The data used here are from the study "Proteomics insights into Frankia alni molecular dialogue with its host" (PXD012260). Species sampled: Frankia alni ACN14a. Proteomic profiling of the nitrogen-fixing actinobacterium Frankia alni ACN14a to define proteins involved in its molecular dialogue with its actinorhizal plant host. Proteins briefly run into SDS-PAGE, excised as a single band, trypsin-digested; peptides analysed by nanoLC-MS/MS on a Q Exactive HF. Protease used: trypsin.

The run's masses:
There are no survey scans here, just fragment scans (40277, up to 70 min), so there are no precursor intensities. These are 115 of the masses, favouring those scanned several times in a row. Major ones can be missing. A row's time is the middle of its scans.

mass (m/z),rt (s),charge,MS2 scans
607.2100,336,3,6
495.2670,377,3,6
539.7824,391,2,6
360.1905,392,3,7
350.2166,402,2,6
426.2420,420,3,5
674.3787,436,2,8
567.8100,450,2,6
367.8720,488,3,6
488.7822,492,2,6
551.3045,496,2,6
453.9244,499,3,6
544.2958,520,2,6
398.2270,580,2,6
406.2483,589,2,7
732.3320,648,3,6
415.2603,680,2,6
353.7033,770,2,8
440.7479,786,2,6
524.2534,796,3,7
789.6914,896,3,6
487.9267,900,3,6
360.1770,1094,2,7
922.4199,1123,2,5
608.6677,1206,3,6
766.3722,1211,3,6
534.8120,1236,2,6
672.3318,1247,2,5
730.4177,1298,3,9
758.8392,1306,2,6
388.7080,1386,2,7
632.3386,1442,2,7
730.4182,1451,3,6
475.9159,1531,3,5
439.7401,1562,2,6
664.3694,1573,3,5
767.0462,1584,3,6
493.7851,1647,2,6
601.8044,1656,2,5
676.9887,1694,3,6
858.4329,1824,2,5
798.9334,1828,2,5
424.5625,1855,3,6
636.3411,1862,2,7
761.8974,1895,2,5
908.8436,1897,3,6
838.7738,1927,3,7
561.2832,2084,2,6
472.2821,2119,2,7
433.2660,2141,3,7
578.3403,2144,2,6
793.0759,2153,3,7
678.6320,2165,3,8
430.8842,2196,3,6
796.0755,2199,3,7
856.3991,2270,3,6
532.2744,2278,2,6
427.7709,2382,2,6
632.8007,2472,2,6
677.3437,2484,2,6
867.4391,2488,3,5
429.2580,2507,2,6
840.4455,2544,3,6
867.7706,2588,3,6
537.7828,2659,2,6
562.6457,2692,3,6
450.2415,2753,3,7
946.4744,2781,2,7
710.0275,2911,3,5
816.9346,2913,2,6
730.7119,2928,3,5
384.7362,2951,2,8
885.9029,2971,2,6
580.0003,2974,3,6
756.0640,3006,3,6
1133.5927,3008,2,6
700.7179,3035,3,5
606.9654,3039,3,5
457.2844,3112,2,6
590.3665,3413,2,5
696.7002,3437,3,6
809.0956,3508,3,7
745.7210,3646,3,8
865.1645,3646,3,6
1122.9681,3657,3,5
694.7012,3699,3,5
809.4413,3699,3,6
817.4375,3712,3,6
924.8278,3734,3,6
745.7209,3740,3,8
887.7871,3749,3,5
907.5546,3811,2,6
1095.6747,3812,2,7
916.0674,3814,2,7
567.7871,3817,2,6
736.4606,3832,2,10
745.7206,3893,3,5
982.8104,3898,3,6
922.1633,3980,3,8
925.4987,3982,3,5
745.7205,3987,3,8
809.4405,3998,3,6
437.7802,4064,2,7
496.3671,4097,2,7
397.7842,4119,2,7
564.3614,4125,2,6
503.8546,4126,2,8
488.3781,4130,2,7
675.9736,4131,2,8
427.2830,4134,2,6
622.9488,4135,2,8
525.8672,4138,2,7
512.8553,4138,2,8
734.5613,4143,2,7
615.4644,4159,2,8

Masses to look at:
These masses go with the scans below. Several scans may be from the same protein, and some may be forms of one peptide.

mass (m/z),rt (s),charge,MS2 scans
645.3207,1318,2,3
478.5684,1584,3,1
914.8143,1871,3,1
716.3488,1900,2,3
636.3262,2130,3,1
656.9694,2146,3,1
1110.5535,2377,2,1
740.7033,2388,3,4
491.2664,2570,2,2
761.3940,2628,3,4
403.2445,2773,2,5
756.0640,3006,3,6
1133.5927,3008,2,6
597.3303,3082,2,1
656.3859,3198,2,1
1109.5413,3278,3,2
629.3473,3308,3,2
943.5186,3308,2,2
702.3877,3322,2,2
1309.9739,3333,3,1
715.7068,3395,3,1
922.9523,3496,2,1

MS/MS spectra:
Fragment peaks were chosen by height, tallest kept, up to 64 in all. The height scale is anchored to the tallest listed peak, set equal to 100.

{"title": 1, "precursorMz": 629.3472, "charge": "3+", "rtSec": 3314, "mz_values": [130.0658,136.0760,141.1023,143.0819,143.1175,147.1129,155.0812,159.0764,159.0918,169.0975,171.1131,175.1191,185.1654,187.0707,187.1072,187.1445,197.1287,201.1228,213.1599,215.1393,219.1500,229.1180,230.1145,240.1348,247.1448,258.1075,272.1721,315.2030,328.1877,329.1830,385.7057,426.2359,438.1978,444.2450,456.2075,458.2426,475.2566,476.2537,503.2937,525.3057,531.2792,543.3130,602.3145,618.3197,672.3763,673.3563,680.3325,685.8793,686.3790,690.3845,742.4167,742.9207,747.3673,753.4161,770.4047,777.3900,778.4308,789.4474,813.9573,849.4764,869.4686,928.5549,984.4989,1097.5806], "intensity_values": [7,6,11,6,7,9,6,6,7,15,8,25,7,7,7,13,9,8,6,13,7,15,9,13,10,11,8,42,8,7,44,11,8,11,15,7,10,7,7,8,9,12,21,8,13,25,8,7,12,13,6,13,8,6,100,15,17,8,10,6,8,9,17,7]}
Best hit: LTSAAVFVIDVPAASEPAK [near certain, 99%]
Peak labels: y_1 (147.1129), y_3 (315.2030), y_5 (531.2792), y_6 (602.3145), y_7 (673.3563), y_8 (770.4047), y_8(2+) (385.7057), y_9 (869.4686), y_10 (984.4989), y_11 (1097.5806), b_2 (215.1393), b_5 (444.2450), b_6 (543.3130), b_7 (690.3845), b_8 (789.4474), y_2-NH3 (201.1228), b_2-H2O (197.1287), b_5-H2O (426.2359), b_6-H2O (525.3057), a_2 (187.1445), internal PA-CO (141.1023), internal AA (143.0819), internal AV-CO (143.1175), internal SA (159.0764), internal PA (169.0975), internal AV (171.1131), internal VI-CO (185.1654), internal VI (213.1599), internal VF-CO (219.1500), internal ID (229.1180), internal SAA (230.1145), internal PAA (240.1348), internal VF (247.1448), internal VID (328.1877), internal SAAV (329.1830), internal PAASE (456.2075), internal FVID (475.2566)

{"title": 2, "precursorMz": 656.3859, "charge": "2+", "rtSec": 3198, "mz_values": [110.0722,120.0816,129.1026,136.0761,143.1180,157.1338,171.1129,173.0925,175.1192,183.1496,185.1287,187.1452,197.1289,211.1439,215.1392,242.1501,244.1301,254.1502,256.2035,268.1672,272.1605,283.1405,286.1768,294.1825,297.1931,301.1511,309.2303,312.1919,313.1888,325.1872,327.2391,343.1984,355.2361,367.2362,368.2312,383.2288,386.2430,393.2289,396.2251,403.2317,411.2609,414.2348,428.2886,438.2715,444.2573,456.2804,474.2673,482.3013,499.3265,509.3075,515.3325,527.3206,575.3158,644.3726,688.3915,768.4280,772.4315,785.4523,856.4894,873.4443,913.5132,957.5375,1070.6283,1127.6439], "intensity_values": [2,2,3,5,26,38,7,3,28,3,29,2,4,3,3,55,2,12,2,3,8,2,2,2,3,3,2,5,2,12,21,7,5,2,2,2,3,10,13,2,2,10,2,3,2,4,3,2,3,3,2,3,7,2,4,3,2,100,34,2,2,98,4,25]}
Best hit: ALGITAPITALDR [near certain, 99%]
Peak labels: y_1 (175.1192), y_3 (403.2317), y_4 (474.2673), y_5 (575.3158), y_7 (785.4523), y_7(2+) (393.2289), y_8 (856.4894), y_9 (957.5375), y_10 (1070.6283), y_11 (1127.6439), b_2 (185.1287), b_3 (242.1501), b_4 (355.2361), b_5 (456.2804), b_6 (527.3206), y_7-NH3 (768.4280), b_5-H2O (438.2715), b_6-H2O (509.3075), a_2 (157.1338), a_4 (327.2391), a_5 (428.2886), a_6 (499.3265), internal LG-CO (143.1180), internal LG (171.1129), internal TA (173.0925), internal PI-CO (183.1496), internal IT-CO (187.1452), internal IT-H2O (197.1289), internal PI (211.1439), internal IT (215.1392), internal GIT-H2O (254.1502), internal ITA-H2O (268.1672), internal GIT (272.1605), internal ITA (286.1768), internal PIT-H2O (294.1825), internal PIT (312.1919), internal GITA (343.1984), internal ITAP (383.2288)

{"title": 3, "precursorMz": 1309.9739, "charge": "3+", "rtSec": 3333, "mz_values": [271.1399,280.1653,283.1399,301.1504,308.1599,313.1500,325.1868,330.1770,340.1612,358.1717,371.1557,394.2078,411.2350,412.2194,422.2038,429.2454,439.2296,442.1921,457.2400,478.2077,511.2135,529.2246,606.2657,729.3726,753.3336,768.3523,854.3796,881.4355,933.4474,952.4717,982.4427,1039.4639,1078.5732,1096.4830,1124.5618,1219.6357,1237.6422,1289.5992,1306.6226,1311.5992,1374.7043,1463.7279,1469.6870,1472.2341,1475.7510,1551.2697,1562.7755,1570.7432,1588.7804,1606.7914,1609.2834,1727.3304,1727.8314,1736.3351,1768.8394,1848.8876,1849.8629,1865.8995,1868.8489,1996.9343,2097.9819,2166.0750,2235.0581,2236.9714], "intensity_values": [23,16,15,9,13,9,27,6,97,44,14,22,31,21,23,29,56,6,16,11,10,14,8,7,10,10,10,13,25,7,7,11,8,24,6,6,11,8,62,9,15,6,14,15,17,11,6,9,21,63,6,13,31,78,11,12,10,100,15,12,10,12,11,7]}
Best hit: GVNSVPGTDASPAAIATALHTMPPTTYPLGGGATFQC[Carbamidomethyl]NGK [near certain, 99%]
Peak labels: y_4 (478.2077), y_5 (606.2657), y_6 (753.3336), y_7 (854.3796), y_9 (982.4427), y_10 (1039.4639), y_11 (1096.4830), y_13 (1306.6226), y_14 (1469.6870), y_15 (1570.7432), y_17 (1768.8394), y_18 (1865.8995), y_18(2+) (933.4474), y_19 (1996.9343), y_20 (2097.9819), y_21 (2235.0581), y_29(2+) (1472.2341), y_31(2+) (1551.2697), y_35(2+) (1736.3351), b_3 (271.1399), b_4 (358.1717), b_5 (457.2400), y_3-NH3 (301.1504), y_13-NH3 (1289.5992), y_18-NH3 (1848.8876), y_29-NH3(2+) (1463.7279), y_35-H2O(2+) (1727.3304), y_35-NH3(2+) (1727.8314), b_4-H2O (340.1612), b_5-H2O (439.2296), b_18-H2O (1562.7755), a_4 (330.1770), a_5 (429.2454), internal PLGG (325.1868), internal PGTD (371.1557), internal PGTDA (442.1921), internal PGTDAS (529.2246)

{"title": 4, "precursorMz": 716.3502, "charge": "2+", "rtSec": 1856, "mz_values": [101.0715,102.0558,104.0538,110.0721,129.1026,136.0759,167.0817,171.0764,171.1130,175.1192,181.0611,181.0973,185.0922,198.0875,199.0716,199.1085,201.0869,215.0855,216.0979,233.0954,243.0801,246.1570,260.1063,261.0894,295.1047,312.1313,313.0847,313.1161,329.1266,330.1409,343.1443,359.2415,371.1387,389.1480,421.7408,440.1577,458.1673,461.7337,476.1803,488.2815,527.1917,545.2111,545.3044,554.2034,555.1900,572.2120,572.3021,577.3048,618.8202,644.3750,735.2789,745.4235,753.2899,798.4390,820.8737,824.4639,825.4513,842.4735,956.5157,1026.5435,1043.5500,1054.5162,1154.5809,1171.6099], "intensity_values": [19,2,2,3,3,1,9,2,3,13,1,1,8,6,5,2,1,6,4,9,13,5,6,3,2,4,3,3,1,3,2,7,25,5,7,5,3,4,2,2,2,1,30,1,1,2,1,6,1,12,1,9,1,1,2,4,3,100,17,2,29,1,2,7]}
Best hit: EMQSNPTVGEIAR [near certain, 99%]
Peak labels: y_1 (175.1192), y_2 (246.1570), y_3 (359.2415), y_4 (488.2815), y_5 (545.3044), y_6 (644.3750), y_7 (745.4235), y_8 (842.4735), y_8(2+) (421.7408), y_9 (956.5157), y_10 (1043.5500), y_11 (1171.6099), b_2 (261.0894), b_3 (389.1480), b_4 (476.1803), y_8-H2O (824.4639), y_8-NH3 (825.4513), y_11-NH3 (1154.5809), y_11-H2O(2+) (577.3048), b_2-H2O (243.0801), b_3-H2O (371.1387), b_4-H2O (458.1673), b_5-H2O (572.2120), a_1 (102.0558), a_2 (233.0954), internal PT-CO (171.1130), internal PT-H2O (181.0973), internal QS-H2O (198.0875), internal PT (199.1085), internal QS (216.0979), internal MQ (260.1063), internal QSN-H2O (312.1313), internal QSN (330.1409), immonium Q (101.0715), immonium M (104.0538)

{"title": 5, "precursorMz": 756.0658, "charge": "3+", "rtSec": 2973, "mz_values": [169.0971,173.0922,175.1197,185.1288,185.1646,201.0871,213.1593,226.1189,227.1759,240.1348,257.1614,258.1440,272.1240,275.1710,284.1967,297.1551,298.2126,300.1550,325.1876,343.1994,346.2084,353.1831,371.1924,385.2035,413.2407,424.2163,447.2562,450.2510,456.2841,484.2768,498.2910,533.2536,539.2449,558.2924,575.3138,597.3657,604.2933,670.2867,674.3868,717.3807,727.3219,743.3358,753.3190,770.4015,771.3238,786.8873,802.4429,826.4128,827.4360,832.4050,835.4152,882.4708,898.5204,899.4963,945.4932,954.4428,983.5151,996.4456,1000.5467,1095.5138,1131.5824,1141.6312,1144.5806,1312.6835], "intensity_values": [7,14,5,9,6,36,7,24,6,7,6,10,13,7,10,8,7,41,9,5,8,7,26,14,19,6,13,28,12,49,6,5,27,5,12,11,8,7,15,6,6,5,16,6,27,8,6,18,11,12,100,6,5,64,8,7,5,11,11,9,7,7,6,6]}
Best hit: AEVIAIPPGTADMTPQVQTAQK [near certain, 99%]
Peak labels: y_2 (275.1710), y_3 (346.2084), y_4 (447.2562), y_5 (575.3138), y_6 (674.3868), y_7 (802.4429), y_8 (899.4963), y_8(2+) (450.2510), y_9 (1000.5467), y_10 (1131.5824), y_15(2+) (786.8873), y_16(2+) (835.4152), b_2 (201.0871), b_3 (300.1550), b_4 (413.2407), b_5 (484.2768), b_6 (597.3657), y_2-H2O (257.1614), y_2-NH3 (258.1440), y_5-NH3 (558.2924), y_8-NH3 (882.4708), y_9-NH3 (983.5151), y_16-H2O(2+) (826.4128), a_2 (173.0922), a_5 (456.2841), internal IA (185.1288), internal VI-CO (185.1646), internal VI (213.1593), internal PQ (226.1189), internal VIA (284.1967), internal IAI (298.2126), internal PQV (325.1876), internal PPGT (353.1831), internal PPGTA (424.2163), internal PPGTAD (539.2449)
Probably mixed in: TADPTPQATAPAGAALDLAAEDAK [z=3] - y_5 (533.2536), y_6 (604.2933), y_7 (717.3807), y_8 (832.4050), y_9 (945.4932), y_12 (1144.5806), y_14 (1312.6835)

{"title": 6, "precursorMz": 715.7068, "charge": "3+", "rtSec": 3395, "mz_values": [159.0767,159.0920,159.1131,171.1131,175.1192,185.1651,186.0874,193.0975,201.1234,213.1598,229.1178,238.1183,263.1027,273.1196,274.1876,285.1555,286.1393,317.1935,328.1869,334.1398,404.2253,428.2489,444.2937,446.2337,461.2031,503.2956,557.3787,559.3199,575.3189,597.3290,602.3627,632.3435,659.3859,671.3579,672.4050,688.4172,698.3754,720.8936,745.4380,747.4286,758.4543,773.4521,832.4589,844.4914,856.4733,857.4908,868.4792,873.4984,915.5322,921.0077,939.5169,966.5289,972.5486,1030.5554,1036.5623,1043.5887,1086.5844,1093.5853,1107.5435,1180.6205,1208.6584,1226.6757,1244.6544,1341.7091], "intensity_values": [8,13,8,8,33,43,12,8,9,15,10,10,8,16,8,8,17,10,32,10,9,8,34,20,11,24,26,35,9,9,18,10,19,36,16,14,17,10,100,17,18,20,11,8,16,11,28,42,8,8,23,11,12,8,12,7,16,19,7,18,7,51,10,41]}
Best hit: GLKFDAISMSGYQGMLGLVR via the M+2 peak [near certain, 99%]
Peak labels: y_1 (175.1192), y_2 (274.1876), y_4 (444.2937), y_5 (557.3787), y_6 (688.4172), y_8 (873.4984), y_9 (1036.5623), y_10 (1093.5853), y_11 (1180.6205), b_2 (171.1131), b_6 (632.3435), b_8 (832.4589), b_11 (1107.5435), y_8-NH3 (856.4733), internal FDA (334.1398)

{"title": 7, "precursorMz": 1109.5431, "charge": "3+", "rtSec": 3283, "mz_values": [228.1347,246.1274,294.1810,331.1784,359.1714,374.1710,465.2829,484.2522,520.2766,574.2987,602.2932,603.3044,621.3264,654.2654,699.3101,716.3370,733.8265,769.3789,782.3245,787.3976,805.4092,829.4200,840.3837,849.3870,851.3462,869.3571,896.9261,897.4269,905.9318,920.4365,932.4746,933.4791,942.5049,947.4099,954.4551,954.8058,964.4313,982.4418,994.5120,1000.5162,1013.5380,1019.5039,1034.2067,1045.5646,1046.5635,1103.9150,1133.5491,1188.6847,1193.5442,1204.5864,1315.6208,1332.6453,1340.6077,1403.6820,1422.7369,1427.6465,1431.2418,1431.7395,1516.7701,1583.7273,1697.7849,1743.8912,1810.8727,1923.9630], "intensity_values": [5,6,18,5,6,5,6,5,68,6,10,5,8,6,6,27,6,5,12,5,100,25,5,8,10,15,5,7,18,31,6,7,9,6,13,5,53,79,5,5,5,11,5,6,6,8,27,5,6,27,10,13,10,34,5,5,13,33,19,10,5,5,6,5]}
Best hit: C[Carbamidomethyl]IGADHGASIPGGFSGVNIIAQANVDPSTPEFK [near certain, 99%]
Peak labels: y_2 (294.1810), y_4 (520.2766), y_5 (621.3264), y_7 (805.4092), y_8 (920.4365), y_9 (1019.5039), y_10 (1133.5491), y_11 (1204.5864), y_12 (1332.6453), y_13 (1403.6820), y_14 (1516.7701), y_16 (1743.8912), b_6 (654.2654), b_8 (782.3245), b_9 (869.3571), b_10 (982.4418), b_13 (1193.5442), b_14 (1340.6077), b_15 (1427.6465), b_17 (1583.7273), b_18 (1697.7849), b_18(2+) (849.3870), b_19(2+) (905.9318), y_7-H2O (787.3976), y_12-NH3 (1315.6208), b_9-H2O (851.3462), b_10-H2O (964.4313), b_16-H2O(2+) (733.8265), b_18-H2O(2+) (840.3837), b_19-H2O(2+) (896.9261), b_19-NH3(2+) (897.4269), a_2 (246.1274), internal NI (228.1347), internal PGGF (359.1714), internal PEF (374.1710)

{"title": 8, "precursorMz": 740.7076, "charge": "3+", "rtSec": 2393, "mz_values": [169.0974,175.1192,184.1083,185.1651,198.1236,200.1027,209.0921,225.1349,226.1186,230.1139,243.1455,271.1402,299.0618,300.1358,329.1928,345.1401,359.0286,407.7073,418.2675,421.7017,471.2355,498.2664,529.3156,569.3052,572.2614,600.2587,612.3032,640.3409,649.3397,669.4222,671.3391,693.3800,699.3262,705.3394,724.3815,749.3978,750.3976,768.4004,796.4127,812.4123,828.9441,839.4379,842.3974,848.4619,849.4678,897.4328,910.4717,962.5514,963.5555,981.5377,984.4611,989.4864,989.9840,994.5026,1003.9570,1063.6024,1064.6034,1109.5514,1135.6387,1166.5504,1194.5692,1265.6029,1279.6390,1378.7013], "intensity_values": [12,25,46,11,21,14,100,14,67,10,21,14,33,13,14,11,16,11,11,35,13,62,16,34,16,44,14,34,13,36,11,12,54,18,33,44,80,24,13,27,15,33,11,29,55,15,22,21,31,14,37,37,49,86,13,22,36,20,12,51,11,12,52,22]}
Best hit: NKPAMYHVIGDPTFC[Carbamidomethyl]ASAIK [very likely, 90%]
Peak labels: y_4 (418.2675), y_6 (649.3397), y_7 (796.4127), y_9 (994.5026), y_11 (1166.5504), y_12 (1279.6390), y_13 (1378.7013), y_18(2+) (989.4864), b_2 (243.1455), b_6 (705.3394), b_7 (842.3974), b_7(2+) (421.7017), b_8(2+) (471.2355), b_2-H2O (225.1349), b_2-NH3 (226.1186), internal PAM (300.1358), internal PAMYH (600.2587), internal PAMYHV (699.3262), y_18(2+) M+1 (989.9840)
Probably mixed in: AGTDATLVGYGPTVR [z=2] - y_1 (175.1192), b_3 (230.1139), b_4 (345.1401), y_7 (749.3978), y_8 (848.4619)

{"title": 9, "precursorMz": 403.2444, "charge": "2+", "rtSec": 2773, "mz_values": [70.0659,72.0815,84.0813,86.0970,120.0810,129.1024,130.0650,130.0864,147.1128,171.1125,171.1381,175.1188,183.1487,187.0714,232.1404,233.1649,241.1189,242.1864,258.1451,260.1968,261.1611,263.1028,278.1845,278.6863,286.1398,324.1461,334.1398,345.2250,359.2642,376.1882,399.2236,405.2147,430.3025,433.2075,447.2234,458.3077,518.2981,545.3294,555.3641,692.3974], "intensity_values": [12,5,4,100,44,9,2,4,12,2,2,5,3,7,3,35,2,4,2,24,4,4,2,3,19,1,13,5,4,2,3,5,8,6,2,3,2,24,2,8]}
Best hit: LFDAVLK [near certain, 99%]
Peak labels: y_1 (147.1128), y_2 (260.1968), y_3 (359.2642), y_4 (430.3025), y_5 (545.3294), y_6 (692.3974), b_2 (261.1611), b_3 (376.1882), b_4 (447.2234), y_1-H2O (129.1024), y_1-NH3 (130.0864), y_2-H2O (242.1864), a_2 (233.1649), internal AV (171.1125), internal DA (187.0714), internal FD (263.1028), internal DAV (286.1398), internal FDA (334.1398), internal DAVL (399.2236), internal FDAV (433.2075), immonium V (72.0815), immonium K-NH3 (84.0813), immonium L/I (86.0970), immonium F (120.0810)

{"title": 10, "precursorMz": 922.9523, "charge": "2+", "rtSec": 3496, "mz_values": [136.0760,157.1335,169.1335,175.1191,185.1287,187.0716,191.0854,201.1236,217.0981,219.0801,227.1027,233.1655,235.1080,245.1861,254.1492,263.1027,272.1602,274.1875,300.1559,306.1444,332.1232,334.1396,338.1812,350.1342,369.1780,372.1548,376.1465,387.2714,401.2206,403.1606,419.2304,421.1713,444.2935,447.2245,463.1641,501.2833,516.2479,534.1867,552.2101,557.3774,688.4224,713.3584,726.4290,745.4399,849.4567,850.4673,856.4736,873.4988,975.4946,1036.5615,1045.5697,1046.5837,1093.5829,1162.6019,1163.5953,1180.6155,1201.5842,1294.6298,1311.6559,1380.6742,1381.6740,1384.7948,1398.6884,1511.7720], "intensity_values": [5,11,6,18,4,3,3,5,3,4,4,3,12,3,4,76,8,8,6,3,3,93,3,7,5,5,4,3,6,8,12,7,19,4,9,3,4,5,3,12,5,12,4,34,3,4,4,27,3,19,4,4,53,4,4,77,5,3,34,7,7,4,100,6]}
Best hit: FDAISMSGYQGMLGLVR [near certain, 99%]
Peak labels: y_1 (175.1191), y_2 (274.1875), y_3 (387.2714), y_4 (444.2935), y_5 (557.3774), y_6 (688.4224), y_7 (745.4399), y_8 (873.4988), y_9 (1036.5615), y_10 (1093.5829), y_11 (1180.6155), y_12 (1311.6559), y_13 (1398.6884), y_14 (1511.7720), b_2 (263.1027), b_3 (334.1396), b_4 (447.2245), y_8-NH3 (856.4736), y_11-H2O (1162.6019), y_11-NH3 (1163.5953), y_12-NH3 (1294.6298), y_13-H2O (1380.6742), y_13-NH3 (1381.6740), b_5-H2O (516.2479), a_2 (235.1080), a_3 (306.1444), a_4 (419.2304), internal AI-CO (157.1335), internal AI (185.1287), internal DA (187.0716), internal SM-CO (191.0854), internal IS (201.1236), internal SM (219.0801), internal AIS-H2O (254.1492), internal AIS (272.1602), internal DAI (300.1559), immonium Y (136.0760)

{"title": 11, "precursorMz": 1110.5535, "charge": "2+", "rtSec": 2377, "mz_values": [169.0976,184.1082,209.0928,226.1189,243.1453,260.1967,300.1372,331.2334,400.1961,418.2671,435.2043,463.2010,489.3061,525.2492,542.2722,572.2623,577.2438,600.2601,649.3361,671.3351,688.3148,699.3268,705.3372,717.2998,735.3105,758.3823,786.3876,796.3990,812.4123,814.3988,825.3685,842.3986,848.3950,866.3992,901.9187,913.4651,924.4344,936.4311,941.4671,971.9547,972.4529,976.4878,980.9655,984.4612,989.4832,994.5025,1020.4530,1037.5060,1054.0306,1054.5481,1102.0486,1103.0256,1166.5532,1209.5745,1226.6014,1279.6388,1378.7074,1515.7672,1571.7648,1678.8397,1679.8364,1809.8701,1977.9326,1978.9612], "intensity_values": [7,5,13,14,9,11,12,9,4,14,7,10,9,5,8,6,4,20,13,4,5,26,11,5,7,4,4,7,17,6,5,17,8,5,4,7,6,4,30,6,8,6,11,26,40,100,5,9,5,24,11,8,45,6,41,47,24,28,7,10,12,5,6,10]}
The same neutral mass as scan 8, at another charge and at about the same time. Recurring here: that scan's y_4, y_6, y_7, y_9, y_11, y_12, y_13 and y_18(2+).
Best hit: NKPAMYHVIGDPTFC[Carbamidomethyl]ASAIK [near certain, 99%]
Peak labels: y_2 (260.1967), y_3 (331.2334), y_4 (418.2671), y_5 (489.3061), y_6 (649.3361), y_7 (796.3990), y_9 (994.5025), y_11 (1166.5532), y_12 (1279.6388), y_13 (1378.7074), y_14 (1515.7672), y_14(2+) (758.3823), y_15 (1678.8397), y_16 (1809.8701), y_18 (1977.9326), y_18(2+) (989.4832), b_2 (243.1453), b_5 (542.2722), b_6 (705.3372), b_7 (842.3986), b_8 (941.4671), b_9 (1054.5481), b_11 (1226.6014), b_14 (1571.7648), b_14(2+) (786.3876), b_15(2+) (866.3992), b_16(2+) (901.9187), b_18(2+) (980.9655), b_19(2+) (1037.5060), y_9-H2O (976.4878), b_2-NH3 (226.1189), b_5-NH3 (525.2492), b_6-NH3 (688.3148), b_7-NH3 (825.3685), b_8-NH3 (924.4344), b_11-NH3 (1209.5745), b_17-H2O(2+) (936.4311), b_18-H2O(2+) (971.9547), b_18-NH3(2+) (972.4529), a_7 (814.3988), prec-NH3(2+) (1102.0486), internal PA (169.0976), internal PAM (300.1372), internal YHV (400.1961), internal PAMY (463.2010), internal PTFC[Carbamidomethyl]A (577.2438), internal PAMYH (600.2601), internal PAMYHV (699.3268), y_15 M+1 (1679.8364)

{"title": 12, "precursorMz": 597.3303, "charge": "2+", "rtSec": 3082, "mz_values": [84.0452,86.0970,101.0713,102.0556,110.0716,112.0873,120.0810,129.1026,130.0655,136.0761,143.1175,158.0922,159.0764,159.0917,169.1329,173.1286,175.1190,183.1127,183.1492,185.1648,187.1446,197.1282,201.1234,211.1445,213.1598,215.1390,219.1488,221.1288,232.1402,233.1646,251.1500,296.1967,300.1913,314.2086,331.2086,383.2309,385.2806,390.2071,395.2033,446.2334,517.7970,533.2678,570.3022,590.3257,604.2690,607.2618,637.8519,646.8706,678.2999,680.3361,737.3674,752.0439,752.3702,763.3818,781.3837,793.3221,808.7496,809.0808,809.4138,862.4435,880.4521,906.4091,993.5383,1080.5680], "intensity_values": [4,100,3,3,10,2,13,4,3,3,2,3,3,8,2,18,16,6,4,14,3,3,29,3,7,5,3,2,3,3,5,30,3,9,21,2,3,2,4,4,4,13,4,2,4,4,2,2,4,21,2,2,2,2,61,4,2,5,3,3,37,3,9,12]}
Best hit: ISIVTFSDVGR [near certain, 99%]
Peak labels: y_1 (175.1190), y_2 (232.1402), y_3 (331.2086), y_4 (446.2334), y_5 (533.2678), y_6 (680.3361), y_7 (781.3837), y_8 (880.4521), y_9 (993.5383), y_10 (1080.5680), b_2 (201.1234), b_3 (314.2086), y_1-NH3 (158.0922), y_8-H2O (862.4435), b_2-H2O (183.1127), b_3-H2O (296.1967), a_2 (173.1286), internal IV-CO (185.1648), internal IV (213.1598), internal SIV (300.1913), immonium L/I (86.0970), immonium R-NH3 (112.0873), immonium F (120.0810)

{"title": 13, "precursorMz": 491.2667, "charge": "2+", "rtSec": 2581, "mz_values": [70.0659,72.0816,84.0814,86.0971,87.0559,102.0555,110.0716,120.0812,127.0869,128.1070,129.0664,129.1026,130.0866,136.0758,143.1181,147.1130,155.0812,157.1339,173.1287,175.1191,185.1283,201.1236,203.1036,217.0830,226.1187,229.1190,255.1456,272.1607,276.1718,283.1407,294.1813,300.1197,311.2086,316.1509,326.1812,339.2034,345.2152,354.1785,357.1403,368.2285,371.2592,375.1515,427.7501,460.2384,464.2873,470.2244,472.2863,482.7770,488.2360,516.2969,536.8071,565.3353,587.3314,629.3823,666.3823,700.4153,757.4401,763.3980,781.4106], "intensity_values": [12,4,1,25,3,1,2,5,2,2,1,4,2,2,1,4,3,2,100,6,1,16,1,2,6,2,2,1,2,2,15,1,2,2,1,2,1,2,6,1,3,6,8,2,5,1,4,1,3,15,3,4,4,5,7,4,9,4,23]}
Best hit: SLDTTGIFK [near certain, 99%]
Peak labels: y_1 (147.1130), y_2 (294.1813), y_4 (464.2873), y_5 (565.3353), y_6 (666.3823), y_7 (781.4106), b_2 (201.1236), b_3 (316.1509), y_1-H2O (129.1026), y_1-NH3 (130.0866), y_2-H2O (276.1718), y_7-H2O (763.3980), a_2 (173.1287), internal TT (203.1036), internal DT (217.0830), internal LD (229.1190), internal TGI (272.1607), internal DTTG (375.1515), immonium K-NH3 (84.0814), immonium L/I (86.0971), immonium F (120.0812)

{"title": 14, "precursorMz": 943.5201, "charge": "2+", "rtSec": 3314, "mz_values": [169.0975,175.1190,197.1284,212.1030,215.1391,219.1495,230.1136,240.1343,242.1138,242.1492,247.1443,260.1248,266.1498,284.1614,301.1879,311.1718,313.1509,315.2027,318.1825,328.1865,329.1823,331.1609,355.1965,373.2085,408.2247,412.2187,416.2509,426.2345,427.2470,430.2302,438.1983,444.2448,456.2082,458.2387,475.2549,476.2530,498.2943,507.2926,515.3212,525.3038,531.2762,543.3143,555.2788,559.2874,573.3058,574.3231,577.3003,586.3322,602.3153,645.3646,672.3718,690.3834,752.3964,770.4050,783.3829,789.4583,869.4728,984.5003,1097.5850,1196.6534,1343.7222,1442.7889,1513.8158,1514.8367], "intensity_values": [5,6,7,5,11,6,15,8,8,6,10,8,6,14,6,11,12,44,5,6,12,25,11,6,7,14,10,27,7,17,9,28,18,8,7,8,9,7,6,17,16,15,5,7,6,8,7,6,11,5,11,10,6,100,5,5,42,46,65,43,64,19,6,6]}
Same neutral mass as scan 1, in a different charge state and at about the same time. Recurring here: scan 1's b_8, y_3, y_5, y_6, y_8, y_9, y_10 and y_11.
Best hit: LTSAAVFVIDVPAASEPAK [near certain, 99%]
Peak labels: y_3 (315.2027), y_5 (531.2762), y_6 (602.3153), y_8 (770.4050), y_9 (869.4728), y_10 (984.5003), y_11 (1097.5850), y_12 (1196.6534), y_13 (1343.7222), y_15 (1513.8158), b_2 (215.1391), b_4 (373.2085), b_5 (444.2448), b_6 (543.3143), b_7 (690.3834), b_8 (789.4583), b_15 (1442.7889), y_8-H2O (752.3964), b_2-H2O (197.1284), b_3-H2O (284.1614), b_4-H2O (355.1965), b_5-H2O (426.2345), b_6-H2O (525.3038), a_5 (416.2509), a_6 (515.3212), internal PA (169.0975), internal SAA-H2O (212.1030), internal VF-CO (219.1495), internal SAA (230.1136), internal PAA (240.1343), internal TSA-H2O (242.1138), internal AAV (242.1492), internal VF (247.1443), internal TSA (260.1248), internal AVF (318.1825), internal VID (328.1865), internal SAAV (329.1823), internal TSAA (331.1609), internal PAASE (456.2082), internal FVID (475.2549)

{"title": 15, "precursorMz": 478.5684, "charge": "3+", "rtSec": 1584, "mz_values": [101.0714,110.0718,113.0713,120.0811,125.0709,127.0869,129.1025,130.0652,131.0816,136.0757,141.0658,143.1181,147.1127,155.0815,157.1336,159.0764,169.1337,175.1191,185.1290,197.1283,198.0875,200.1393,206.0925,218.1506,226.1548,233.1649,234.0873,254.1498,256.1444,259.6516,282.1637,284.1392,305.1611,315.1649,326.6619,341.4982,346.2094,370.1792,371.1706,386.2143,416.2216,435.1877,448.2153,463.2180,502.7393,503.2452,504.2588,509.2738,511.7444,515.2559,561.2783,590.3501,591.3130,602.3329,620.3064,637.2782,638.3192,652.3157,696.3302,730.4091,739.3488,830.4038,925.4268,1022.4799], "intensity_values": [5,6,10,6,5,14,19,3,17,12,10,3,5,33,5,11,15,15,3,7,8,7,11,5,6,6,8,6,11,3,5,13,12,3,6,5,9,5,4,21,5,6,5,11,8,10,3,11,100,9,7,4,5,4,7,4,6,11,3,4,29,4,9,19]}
Best hit: GTGPVPWSHEPNR [near certain, 99%]
Peak labels: y_1 (175.1191), y_3 (386.2143), y_4 (515.2559), y_5 (652.3157), y_5(2+) (326.6619), y_6 (739.3488), y_6(2+) (370.1792), y_7 (925.4268), y_7(2+) (463.2180), y_8 (1022.4799), y_8(2+) (511.7444), y_9(2+) (561.2783), y_11(2+) (638.3192), b_2 (159.0764), b_6 (509.2738), y_8-H2O(2+) (502.7393), b_2-H2O (141.0658), b_3-H2O (198.0875), a_2 (131.0816), internal GP-CO (127.0869), internal GP (155.0815), internal PV-CO (169.1337), internal PV (197.1283), internal GPV (254.1498), internal PW-CO (256.1444), internal PW (284.1392), internal PWS (371.1706), immonium H (110.0718), y_8-H2O(2+) M+1 (503.2452)

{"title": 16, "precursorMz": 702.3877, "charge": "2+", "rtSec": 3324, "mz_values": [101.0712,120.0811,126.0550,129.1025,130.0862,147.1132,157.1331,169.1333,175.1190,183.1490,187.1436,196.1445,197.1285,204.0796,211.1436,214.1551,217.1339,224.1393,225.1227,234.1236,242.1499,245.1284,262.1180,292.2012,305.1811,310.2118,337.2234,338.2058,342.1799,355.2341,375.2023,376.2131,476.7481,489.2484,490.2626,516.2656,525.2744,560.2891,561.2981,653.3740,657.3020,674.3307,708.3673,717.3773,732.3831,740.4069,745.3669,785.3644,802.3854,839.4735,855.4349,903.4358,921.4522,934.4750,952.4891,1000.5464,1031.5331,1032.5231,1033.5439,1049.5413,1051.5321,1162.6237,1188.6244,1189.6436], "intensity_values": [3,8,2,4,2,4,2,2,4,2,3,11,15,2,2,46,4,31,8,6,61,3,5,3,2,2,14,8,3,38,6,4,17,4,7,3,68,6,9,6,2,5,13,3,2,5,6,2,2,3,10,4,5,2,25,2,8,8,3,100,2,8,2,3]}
Best hit: QLIPPFFANAGTK [near certain, 99%]
Peak labels: y_1 (147.1132), y_3 (305.1811), y_5 (490.2626), y_6 (561.2981), y_7 (708.3673), y_8 (855.4349), y_9 (952.4891), y_9(2+) (476.7481), y_10 (1049.5413), y_10(2+) (525.2744), y_11 (1162.6237), b_2 (242.1499), b_3 (355.2341), y_1-H2O (129.1025), y_1-NH3 (130.0862), y_9-H2O (934.4750), y_10-H2O (1031.5331), y_10-NH3 (1032.5231), y_10-H2O(2+) (516.2656), b_2-H2O (224.1393), b_2-NH3 (225.1227), b_3-H2O (337.2234), b_3-NH3 (338.2058), a_1 (101.0712), a_2 (214.1551), internal IP-CO (183.1490), internal IP (211.1436), internal PF-CO (217.1339), internal PF (245.1284), internal PPF (342.1799), internal PPFF (489.2484), internal PPFFA (560.2891), internal PPFFAN (674.3307), immonium F (120.0811)

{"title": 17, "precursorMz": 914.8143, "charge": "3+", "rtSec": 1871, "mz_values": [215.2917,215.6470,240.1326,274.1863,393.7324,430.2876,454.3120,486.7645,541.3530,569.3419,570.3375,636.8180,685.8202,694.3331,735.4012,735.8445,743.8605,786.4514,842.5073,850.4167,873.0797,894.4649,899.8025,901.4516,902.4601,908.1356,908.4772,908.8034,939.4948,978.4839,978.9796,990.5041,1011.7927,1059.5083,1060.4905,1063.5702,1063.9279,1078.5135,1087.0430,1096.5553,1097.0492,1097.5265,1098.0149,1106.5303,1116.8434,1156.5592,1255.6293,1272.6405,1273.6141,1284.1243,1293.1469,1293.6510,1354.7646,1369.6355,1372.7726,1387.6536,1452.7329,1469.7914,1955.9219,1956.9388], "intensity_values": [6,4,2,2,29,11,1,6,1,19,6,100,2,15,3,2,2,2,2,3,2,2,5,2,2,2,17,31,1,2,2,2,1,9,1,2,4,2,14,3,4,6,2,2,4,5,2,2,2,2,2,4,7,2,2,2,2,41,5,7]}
Best hit: no peptide assigned

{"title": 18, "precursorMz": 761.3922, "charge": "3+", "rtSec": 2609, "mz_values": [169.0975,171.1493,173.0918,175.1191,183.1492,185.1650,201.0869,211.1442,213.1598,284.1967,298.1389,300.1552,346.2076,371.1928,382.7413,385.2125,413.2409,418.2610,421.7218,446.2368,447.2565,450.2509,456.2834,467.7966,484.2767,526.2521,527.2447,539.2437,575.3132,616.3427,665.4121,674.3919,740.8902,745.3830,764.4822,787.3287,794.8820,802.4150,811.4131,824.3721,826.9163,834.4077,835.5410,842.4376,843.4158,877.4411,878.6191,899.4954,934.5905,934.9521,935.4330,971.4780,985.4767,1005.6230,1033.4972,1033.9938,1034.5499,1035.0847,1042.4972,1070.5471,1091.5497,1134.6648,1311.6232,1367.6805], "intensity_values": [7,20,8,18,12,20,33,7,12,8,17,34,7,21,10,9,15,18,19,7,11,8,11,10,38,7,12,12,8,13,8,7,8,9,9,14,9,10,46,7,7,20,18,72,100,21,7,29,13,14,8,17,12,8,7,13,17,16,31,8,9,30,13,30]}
Relative to scan 5, the neutral mass is about 15.98 Da heavier. Recurring here: that scan's b_3, b_4, b_5, y_3, y_4, y_5, y_8 and y_8(2+). Moved by the same mass, divided by the ion's charge: scan 5's y_15(2+) to 794.8820, y_16(2+) to 843.4158.
Best hit: AEVIAIPPGTADM[Oxidation]TPQVQTAQK [near certain, 99%]
Peak labels: y_3 (346.2076), y_4 (447.2565), y_5 (575.3132), y_8 (899.4954), y_8(2+) (450.2509), y_15(2+) (794.8820), y_16(2+) (843.4158), b_2 (201.0869), b_3 (300.1552), b_4 (413.2409), b_5 (484.2767), y_16-CH4SO(2+) (811.4131), y_16-H2O(2+) (834.4077), a_2 (173.0918), a_5 (456.2834), internal VIA (284.1967), internal PPGTAD (539.2437)

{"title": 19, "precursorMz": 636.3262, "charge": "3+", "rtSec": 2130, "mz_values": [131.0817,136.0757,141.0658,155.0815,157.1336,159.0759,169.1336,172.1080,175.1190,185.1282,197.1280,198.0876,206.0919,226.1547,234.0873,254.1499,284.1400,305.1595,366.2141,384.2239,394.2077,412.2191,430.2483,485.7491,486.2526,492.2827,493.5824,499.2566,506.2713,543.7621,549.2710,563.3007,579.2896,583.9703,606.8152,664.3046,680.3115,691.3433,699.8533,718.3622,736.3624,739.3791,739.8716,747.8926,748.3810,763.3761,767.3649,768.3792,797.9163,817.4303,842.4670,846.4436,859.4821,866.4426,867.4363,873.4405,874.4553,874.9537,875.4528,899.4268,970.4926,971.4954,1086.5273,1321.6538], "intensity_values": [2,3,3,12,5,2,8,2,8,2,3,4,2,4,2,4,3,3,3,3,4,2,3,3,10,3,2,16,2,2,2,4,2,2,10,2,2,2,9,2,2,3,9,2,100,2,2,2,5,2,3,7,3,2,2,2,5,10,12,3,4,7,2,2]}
Against scan 15, the neutral mass is about 473.27 Da heavier. Recurring here: scan 15's b_2 and y_1. Moved by the same mass, divided by the ion's charge: scan 15's y_3 to 859.4821 (y_7 here), y_5(2+) to 563.3007 (y_9(2+) here), y_6(2+) to 606.8152 (y_10(2+) here), y_7(2+) to 699.8533 (y_11(2+) here), y_8(2+) to 748.3810 (y_12(2+) here).
Best hit: GTGPVPWSHEPNRGFLR [near certain, 99%]
Peak labels: y_1 (175.1190), y_7 (859.4821), y_7(2+) (430.2483), y_9(2+) (563.3007), y_10(2+) (606.8152), y_11(2+) (699.8533), y_12(2+) (748.3810), y_13(2+) (797.9163), y_14(2+) (846.4436), y_15(2+) (874.9537), b_2 (159.0759), b_5 (412.2191), y_7-NH3 (842.4670), y_8-NH3(2+) (486.2526), y_11-NH3(2+) (691.3433), y_12-H2O(2+) (739.3791), y_12-NH3(2+) (739.8716), y_15-NH3(2+) (866.4426), b_2-H2O (141.0658), b_3-H2O (198.0876), b_5-H2O (394.2077), a_2 (131.0817), a_5 (384.2239), internal GP (155.0815), internal PV-CO (169.1336), internal PV (197.1280), internal GPV (254.1499), internal PW (284.1400), y_15(2+) M+1 (875.4528)

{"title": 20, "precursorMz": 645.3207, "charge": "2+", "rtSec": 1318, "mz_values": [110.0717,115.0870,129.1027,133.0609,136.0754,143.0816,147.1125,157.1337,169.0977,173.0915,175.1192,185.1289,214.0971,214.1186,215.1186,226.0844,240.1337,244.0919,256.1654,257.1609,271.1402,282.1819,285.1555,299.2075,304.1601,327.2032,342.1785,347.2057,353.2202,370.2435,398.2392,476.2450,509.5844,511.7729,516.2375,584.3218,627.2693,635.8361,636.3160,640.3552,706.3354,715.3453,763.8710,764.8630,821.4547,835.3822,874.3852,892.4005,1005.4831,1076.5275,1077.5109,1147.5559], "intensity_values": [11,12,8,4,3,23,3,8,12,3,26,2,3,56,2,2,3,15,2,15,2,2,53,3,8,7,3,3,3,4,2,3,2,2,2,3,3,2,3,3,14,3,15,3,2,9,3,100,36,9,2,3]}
Best hit: AAAAIGETEEATR [near certain, 99%]
Peak labels: y_1 (175.1192), y_3 (347.2057), y_4 (476.2450), y_6 (706.3354), y_7 (835.3822), y_8 (892.4005), y_9 (1005.4831), y_10 (1076.5275), y_11 (1147.5559), b_2 (143.0816), b_3 (214.1186), b_4 (285.1555), b_5 (398.2392), y_8-H2O (874.3852), a_2 (115.0870), a_4 (257.1609), a_5 (370.2435), prec-H2O(2+) (636.3160), internal AI-CO (157.1337), internal AT (173.0915), internal AI (185.1289), internal AAI (256.1654), internal AAAI (327.2032)

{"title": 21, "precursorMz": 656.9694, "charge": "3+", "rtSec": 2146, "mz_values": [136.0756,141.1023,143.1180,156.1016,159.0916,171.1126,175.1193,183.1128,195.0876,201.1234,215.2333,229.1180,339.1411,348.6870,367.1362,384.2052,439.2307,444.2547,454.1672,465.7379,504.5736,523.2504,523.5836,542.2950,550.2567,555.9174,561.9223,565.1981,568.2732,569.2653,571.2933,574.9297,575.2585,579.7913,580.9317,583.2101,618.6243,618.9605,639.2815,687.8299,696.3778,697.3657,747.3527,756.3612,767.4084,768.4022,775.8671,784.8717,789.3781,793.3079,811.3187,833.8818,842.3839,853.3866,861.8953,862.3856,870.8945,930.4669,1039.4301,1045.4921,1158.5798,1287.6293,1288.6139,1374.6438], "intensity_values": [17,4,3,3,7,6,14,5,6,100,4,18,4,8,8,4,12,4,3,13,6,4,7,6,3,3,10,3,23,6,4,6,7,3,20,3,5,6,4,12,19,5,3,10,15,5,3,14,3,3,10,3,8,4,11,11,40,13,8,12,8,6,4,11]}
Best hit: no reliable match

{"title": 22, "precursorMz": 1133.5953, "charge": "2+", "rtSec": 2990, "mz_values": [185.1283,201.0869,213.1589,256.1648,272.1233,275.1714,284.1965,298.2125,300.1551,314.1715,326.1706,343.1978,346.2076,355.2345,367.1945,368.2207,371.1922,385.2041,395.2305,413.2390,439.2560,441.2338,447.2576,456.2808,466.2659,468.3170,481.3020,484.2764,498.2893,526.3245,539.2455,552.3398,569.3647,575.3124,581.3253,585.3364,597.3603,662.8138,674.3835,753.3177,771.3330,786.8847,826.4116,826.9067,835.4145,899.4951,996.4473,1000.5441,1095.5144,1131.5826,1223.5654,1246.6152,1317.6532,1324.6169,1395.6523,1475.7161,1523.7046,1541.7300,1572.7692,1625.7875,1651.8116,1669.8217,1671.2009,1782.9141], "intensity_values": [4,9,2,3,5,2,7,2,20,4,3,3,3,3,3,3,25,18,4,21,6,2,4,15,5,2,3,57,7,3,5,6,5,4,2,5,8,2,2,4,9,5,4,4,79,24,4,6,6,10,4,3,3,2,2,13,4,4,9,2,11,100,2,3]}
The same neutral mass as scan 5, at another charge and at about the same time. Shared peaks include scan 5's y_4, y_5, y_6, y_8, y_9, y_10, y_15(2+) and y_16(2+).
Best hit: AEVIAIPPGTADMTPQVQTAQK [near certain, 99%]
Peak labels: y_2 (275.1714), y_3 (346.2076), y_4 (447.2576), y_5 (575.3124), y_6 (674.3835), y_8 (899.4951), y_9 (1000.5441), y_10 (1131.5826), y_11 (1246.6152), y_12 (1317.6532), y_14 (1475.7161), y_15 (1572.7692), y_15(2+) (786.8847), y_16 (1669.8217), y_16(2+) (835.4145), y_17 (1782.9141), b_2 (201.0869), b_3 (300.1551), b_4 (413.2390), b_5 (484.2764), b_6 (597.3603), y_16-H2O (1651.8116), y_16-H2O(2+) (826.4116), y_16-NH3(2+) (826.9067), b_4-H2O (395.2305), b_5-H2O (466.2659), a_5 (456.2808), a_6 (569.3647), internal IA (185.1283), internal VI (213.1589), internal VIA (284.1965), internal IAI (298.2125), internal PPGTAD (539.2455)

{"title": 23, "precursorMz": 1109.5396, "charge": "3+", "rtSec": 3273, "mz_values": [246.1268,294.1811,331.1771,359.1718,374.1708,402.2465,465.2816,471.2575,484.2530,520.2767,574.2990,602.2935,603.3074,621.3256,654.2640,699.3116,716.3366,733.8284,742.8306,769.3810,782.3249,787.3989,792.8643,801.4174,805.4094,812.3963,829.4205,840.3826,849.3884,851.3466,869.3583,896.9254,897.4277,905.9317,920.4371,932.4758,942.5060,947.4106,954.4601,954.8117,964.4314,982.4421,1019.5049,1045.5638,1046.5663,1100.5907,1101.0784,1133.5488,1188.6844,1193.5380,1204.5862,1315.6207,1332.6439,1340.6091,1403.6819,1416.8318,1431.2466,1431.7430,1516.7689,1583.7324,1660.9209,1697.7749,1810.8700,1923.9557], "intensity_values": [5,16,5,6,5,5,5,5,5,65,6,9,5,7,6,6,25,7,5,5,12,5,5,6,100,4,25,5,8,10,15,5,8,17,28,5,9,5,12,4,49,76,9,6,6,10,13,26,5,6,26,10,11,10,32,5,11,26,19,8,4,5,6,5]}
The same precursor as scan 7 and at about the same time. Shared peaks include that scan's y_7, y_8, y_9, y_10, y_11, y_12, y_13 and y_14.
Best hit: C[Carbamidomethyl]IGADHGASIPGGFSGVNIIAQANVDPSTPEFK [near certain, 99%]
Peak labels: y_2 (294.1811), y_4 (520.2767), y_5 (621.3256), y_7 (805.4094), y_8 (920.4371), y_9 (1019.5049), y_10 (1133.5488), y_11 (1204.5862), y_12 (1332.6439), y_13 (1403.6819), y_14 (1516.7689), b_6 (654.2640), b_8 (782.3249), b_9 (869.3583), b_10 (982.4421), b_13 (1193.5380), b_14 (1340.6091), b_16(2+) (742.8306), b_17 (1583.7324), b_18 (1697.7749), b_18(2+) (849.3884), b_19 (1810.8700), b_19(2+) (905.9317), b_20 (1923.9557), y_7-H2O (787.3989), y_12-NH3 (1315.6207), b_9-H2O (851.3466), b_10-H2O (964.4314), b_16-H2O(2+) (733.8284), b_18-H2O(2+) (840.3826), b_19-H2O(2+) (896.9254), a_2 (246.1268), internal PGGF (359.1718), internal PEF (374.1708), b_19-H2O(2+) M+1 (897.4277)

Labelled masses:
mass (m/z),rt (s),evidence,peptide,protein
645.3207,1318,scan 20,AAAAIGETEEATR,DUF3151 domain-containing protein (Q0RBA4)
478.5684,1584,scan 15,GTGPVPWSHEPNR,DUF3151 domain-containing protein (Q0RBA4)
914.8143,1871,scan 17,unknown,-
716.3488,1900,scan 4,EMQSNPTVGEIAR,VWFA domain-containing protein (Q0RFF8)
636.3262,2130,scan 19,GTGPVPWSHEPNRGFLR,DUF3151 domain-containing protein (Q0RBA4)
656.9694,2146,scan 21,unknown,-
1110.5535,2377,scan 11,NKPAMYHVIGDPTFC[Carbamidomethyl]ASAIK,"Branched-chain amino acid ABC transporter, amino acid-binding protein (Q0RJZ0)"
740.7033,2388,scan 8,NKPAMYHVIGDPTFC[Carbamidomethyl]ASAIK,"Branched-chain amino acid ABC transporter, amino acid-binding protein (Q0RJZ0)"
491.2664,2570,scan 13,SLDTTGIFK,"Branched-chain amino acid ABC transporter, amino acid-binding protein (Q0RJZ0)"
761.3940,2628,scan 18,AEVIAIPPGTADM[Oxidation]TPQVQTAQK,"Branched-chain amino acid ABC transporter, amino acid-binding protein (Q0RJZ0)"
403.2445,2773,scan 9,LFDAVLK,"Branched-chain amino acid ABC transporter, amino acid-binding protein (Q0RJZ0)"
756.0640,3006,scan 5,AEVIAIPPGTADMTPQVQTAQK,"Branched-chain amino acid ABC transporter, amino acid-binding protein (Q0RJZ0)"
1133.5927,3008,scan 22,AEVIAIPPGTADMTPQVQTAQK,"Branched-chain amino acid ABC transporter, amino acid-binding protein (Q0RJZ0)"
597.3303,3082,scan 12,ISIVTFSDVGR,VWFA domain-containing protein (Q0RFF8)
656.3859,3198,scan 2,ALGITAPITALDR,"Branched-chain amino acid ABC transporter, amino acid-binding protein (Q0RJZ0)"
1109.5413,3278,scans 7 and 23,C[Carbamidomethyl]IGADHGASIPGGFSGVNIIAQANVDPSTPEFK,"Branched-chain amino acid ABC transporter, amino acid-binding protein (Q0RJZ0)"
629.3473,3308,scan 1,LTSAAVFVIDVPAASEPAK,"Branched-chain amino acid ABC transporter, amino acid-binding protein (Q0RJZ0)"
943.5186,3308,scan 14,LTSAAVFVIDVPAASEPAK,"Branched-chain amino acid ABC transporter, amino acid-binding protein (Q0RJZ0)"
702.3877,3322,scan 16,QLIPPFFANAGTK,"Branched-chain amino acid ABC transporter, amino acid-binding protein (Q0RJZ0)"
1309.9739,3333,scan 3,GVNSVPGTDASPAAIATALHTMPPTTYPLGGGATFQC[Carbamidomethyl]NGK,"Branched-chain amino acid ABC transporter, amino acid-binding protein (Q0RJZ0)"
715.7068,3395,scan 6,GLKFDAISMSGYQGMLGLVR via the M+2 peak,"Branched-chain amino acid ABC transporter, amino acid-binding protein (Q0RJZ0)"
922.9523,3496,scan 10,FDAISMSGYQGMLGLVR,"Branched-chain amino acid ABC transporter, amino acid-binding protein (Q0RJZ0)"

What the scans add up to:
- Scans 1, 2, 3, 5, 6, 7, 8, 9, 10, 11, 13, 14, 16, 18, 22 and 23: 11 peptides of Branched-chain amino acid ABC transporter, amino acid-binding protein (FRAAL3527, Q0RJZ0). These scans cover residues 212-285, 289-341, 346-405 and 434-442 of its 446 residues.
- Scans 4 and 12: 2 peptides of VWFA domain-containing protein (FRAAL5146, Q0RFF8). These scans cover residues 23-46 of its 209 residues.
- Scans 15, 19 and 20: 3 peptides of DUF3151 domain-containing protein (FRAAL6659, Q0RBA4). These scans cover residues 94-110 and 118-130 of its 151 residues.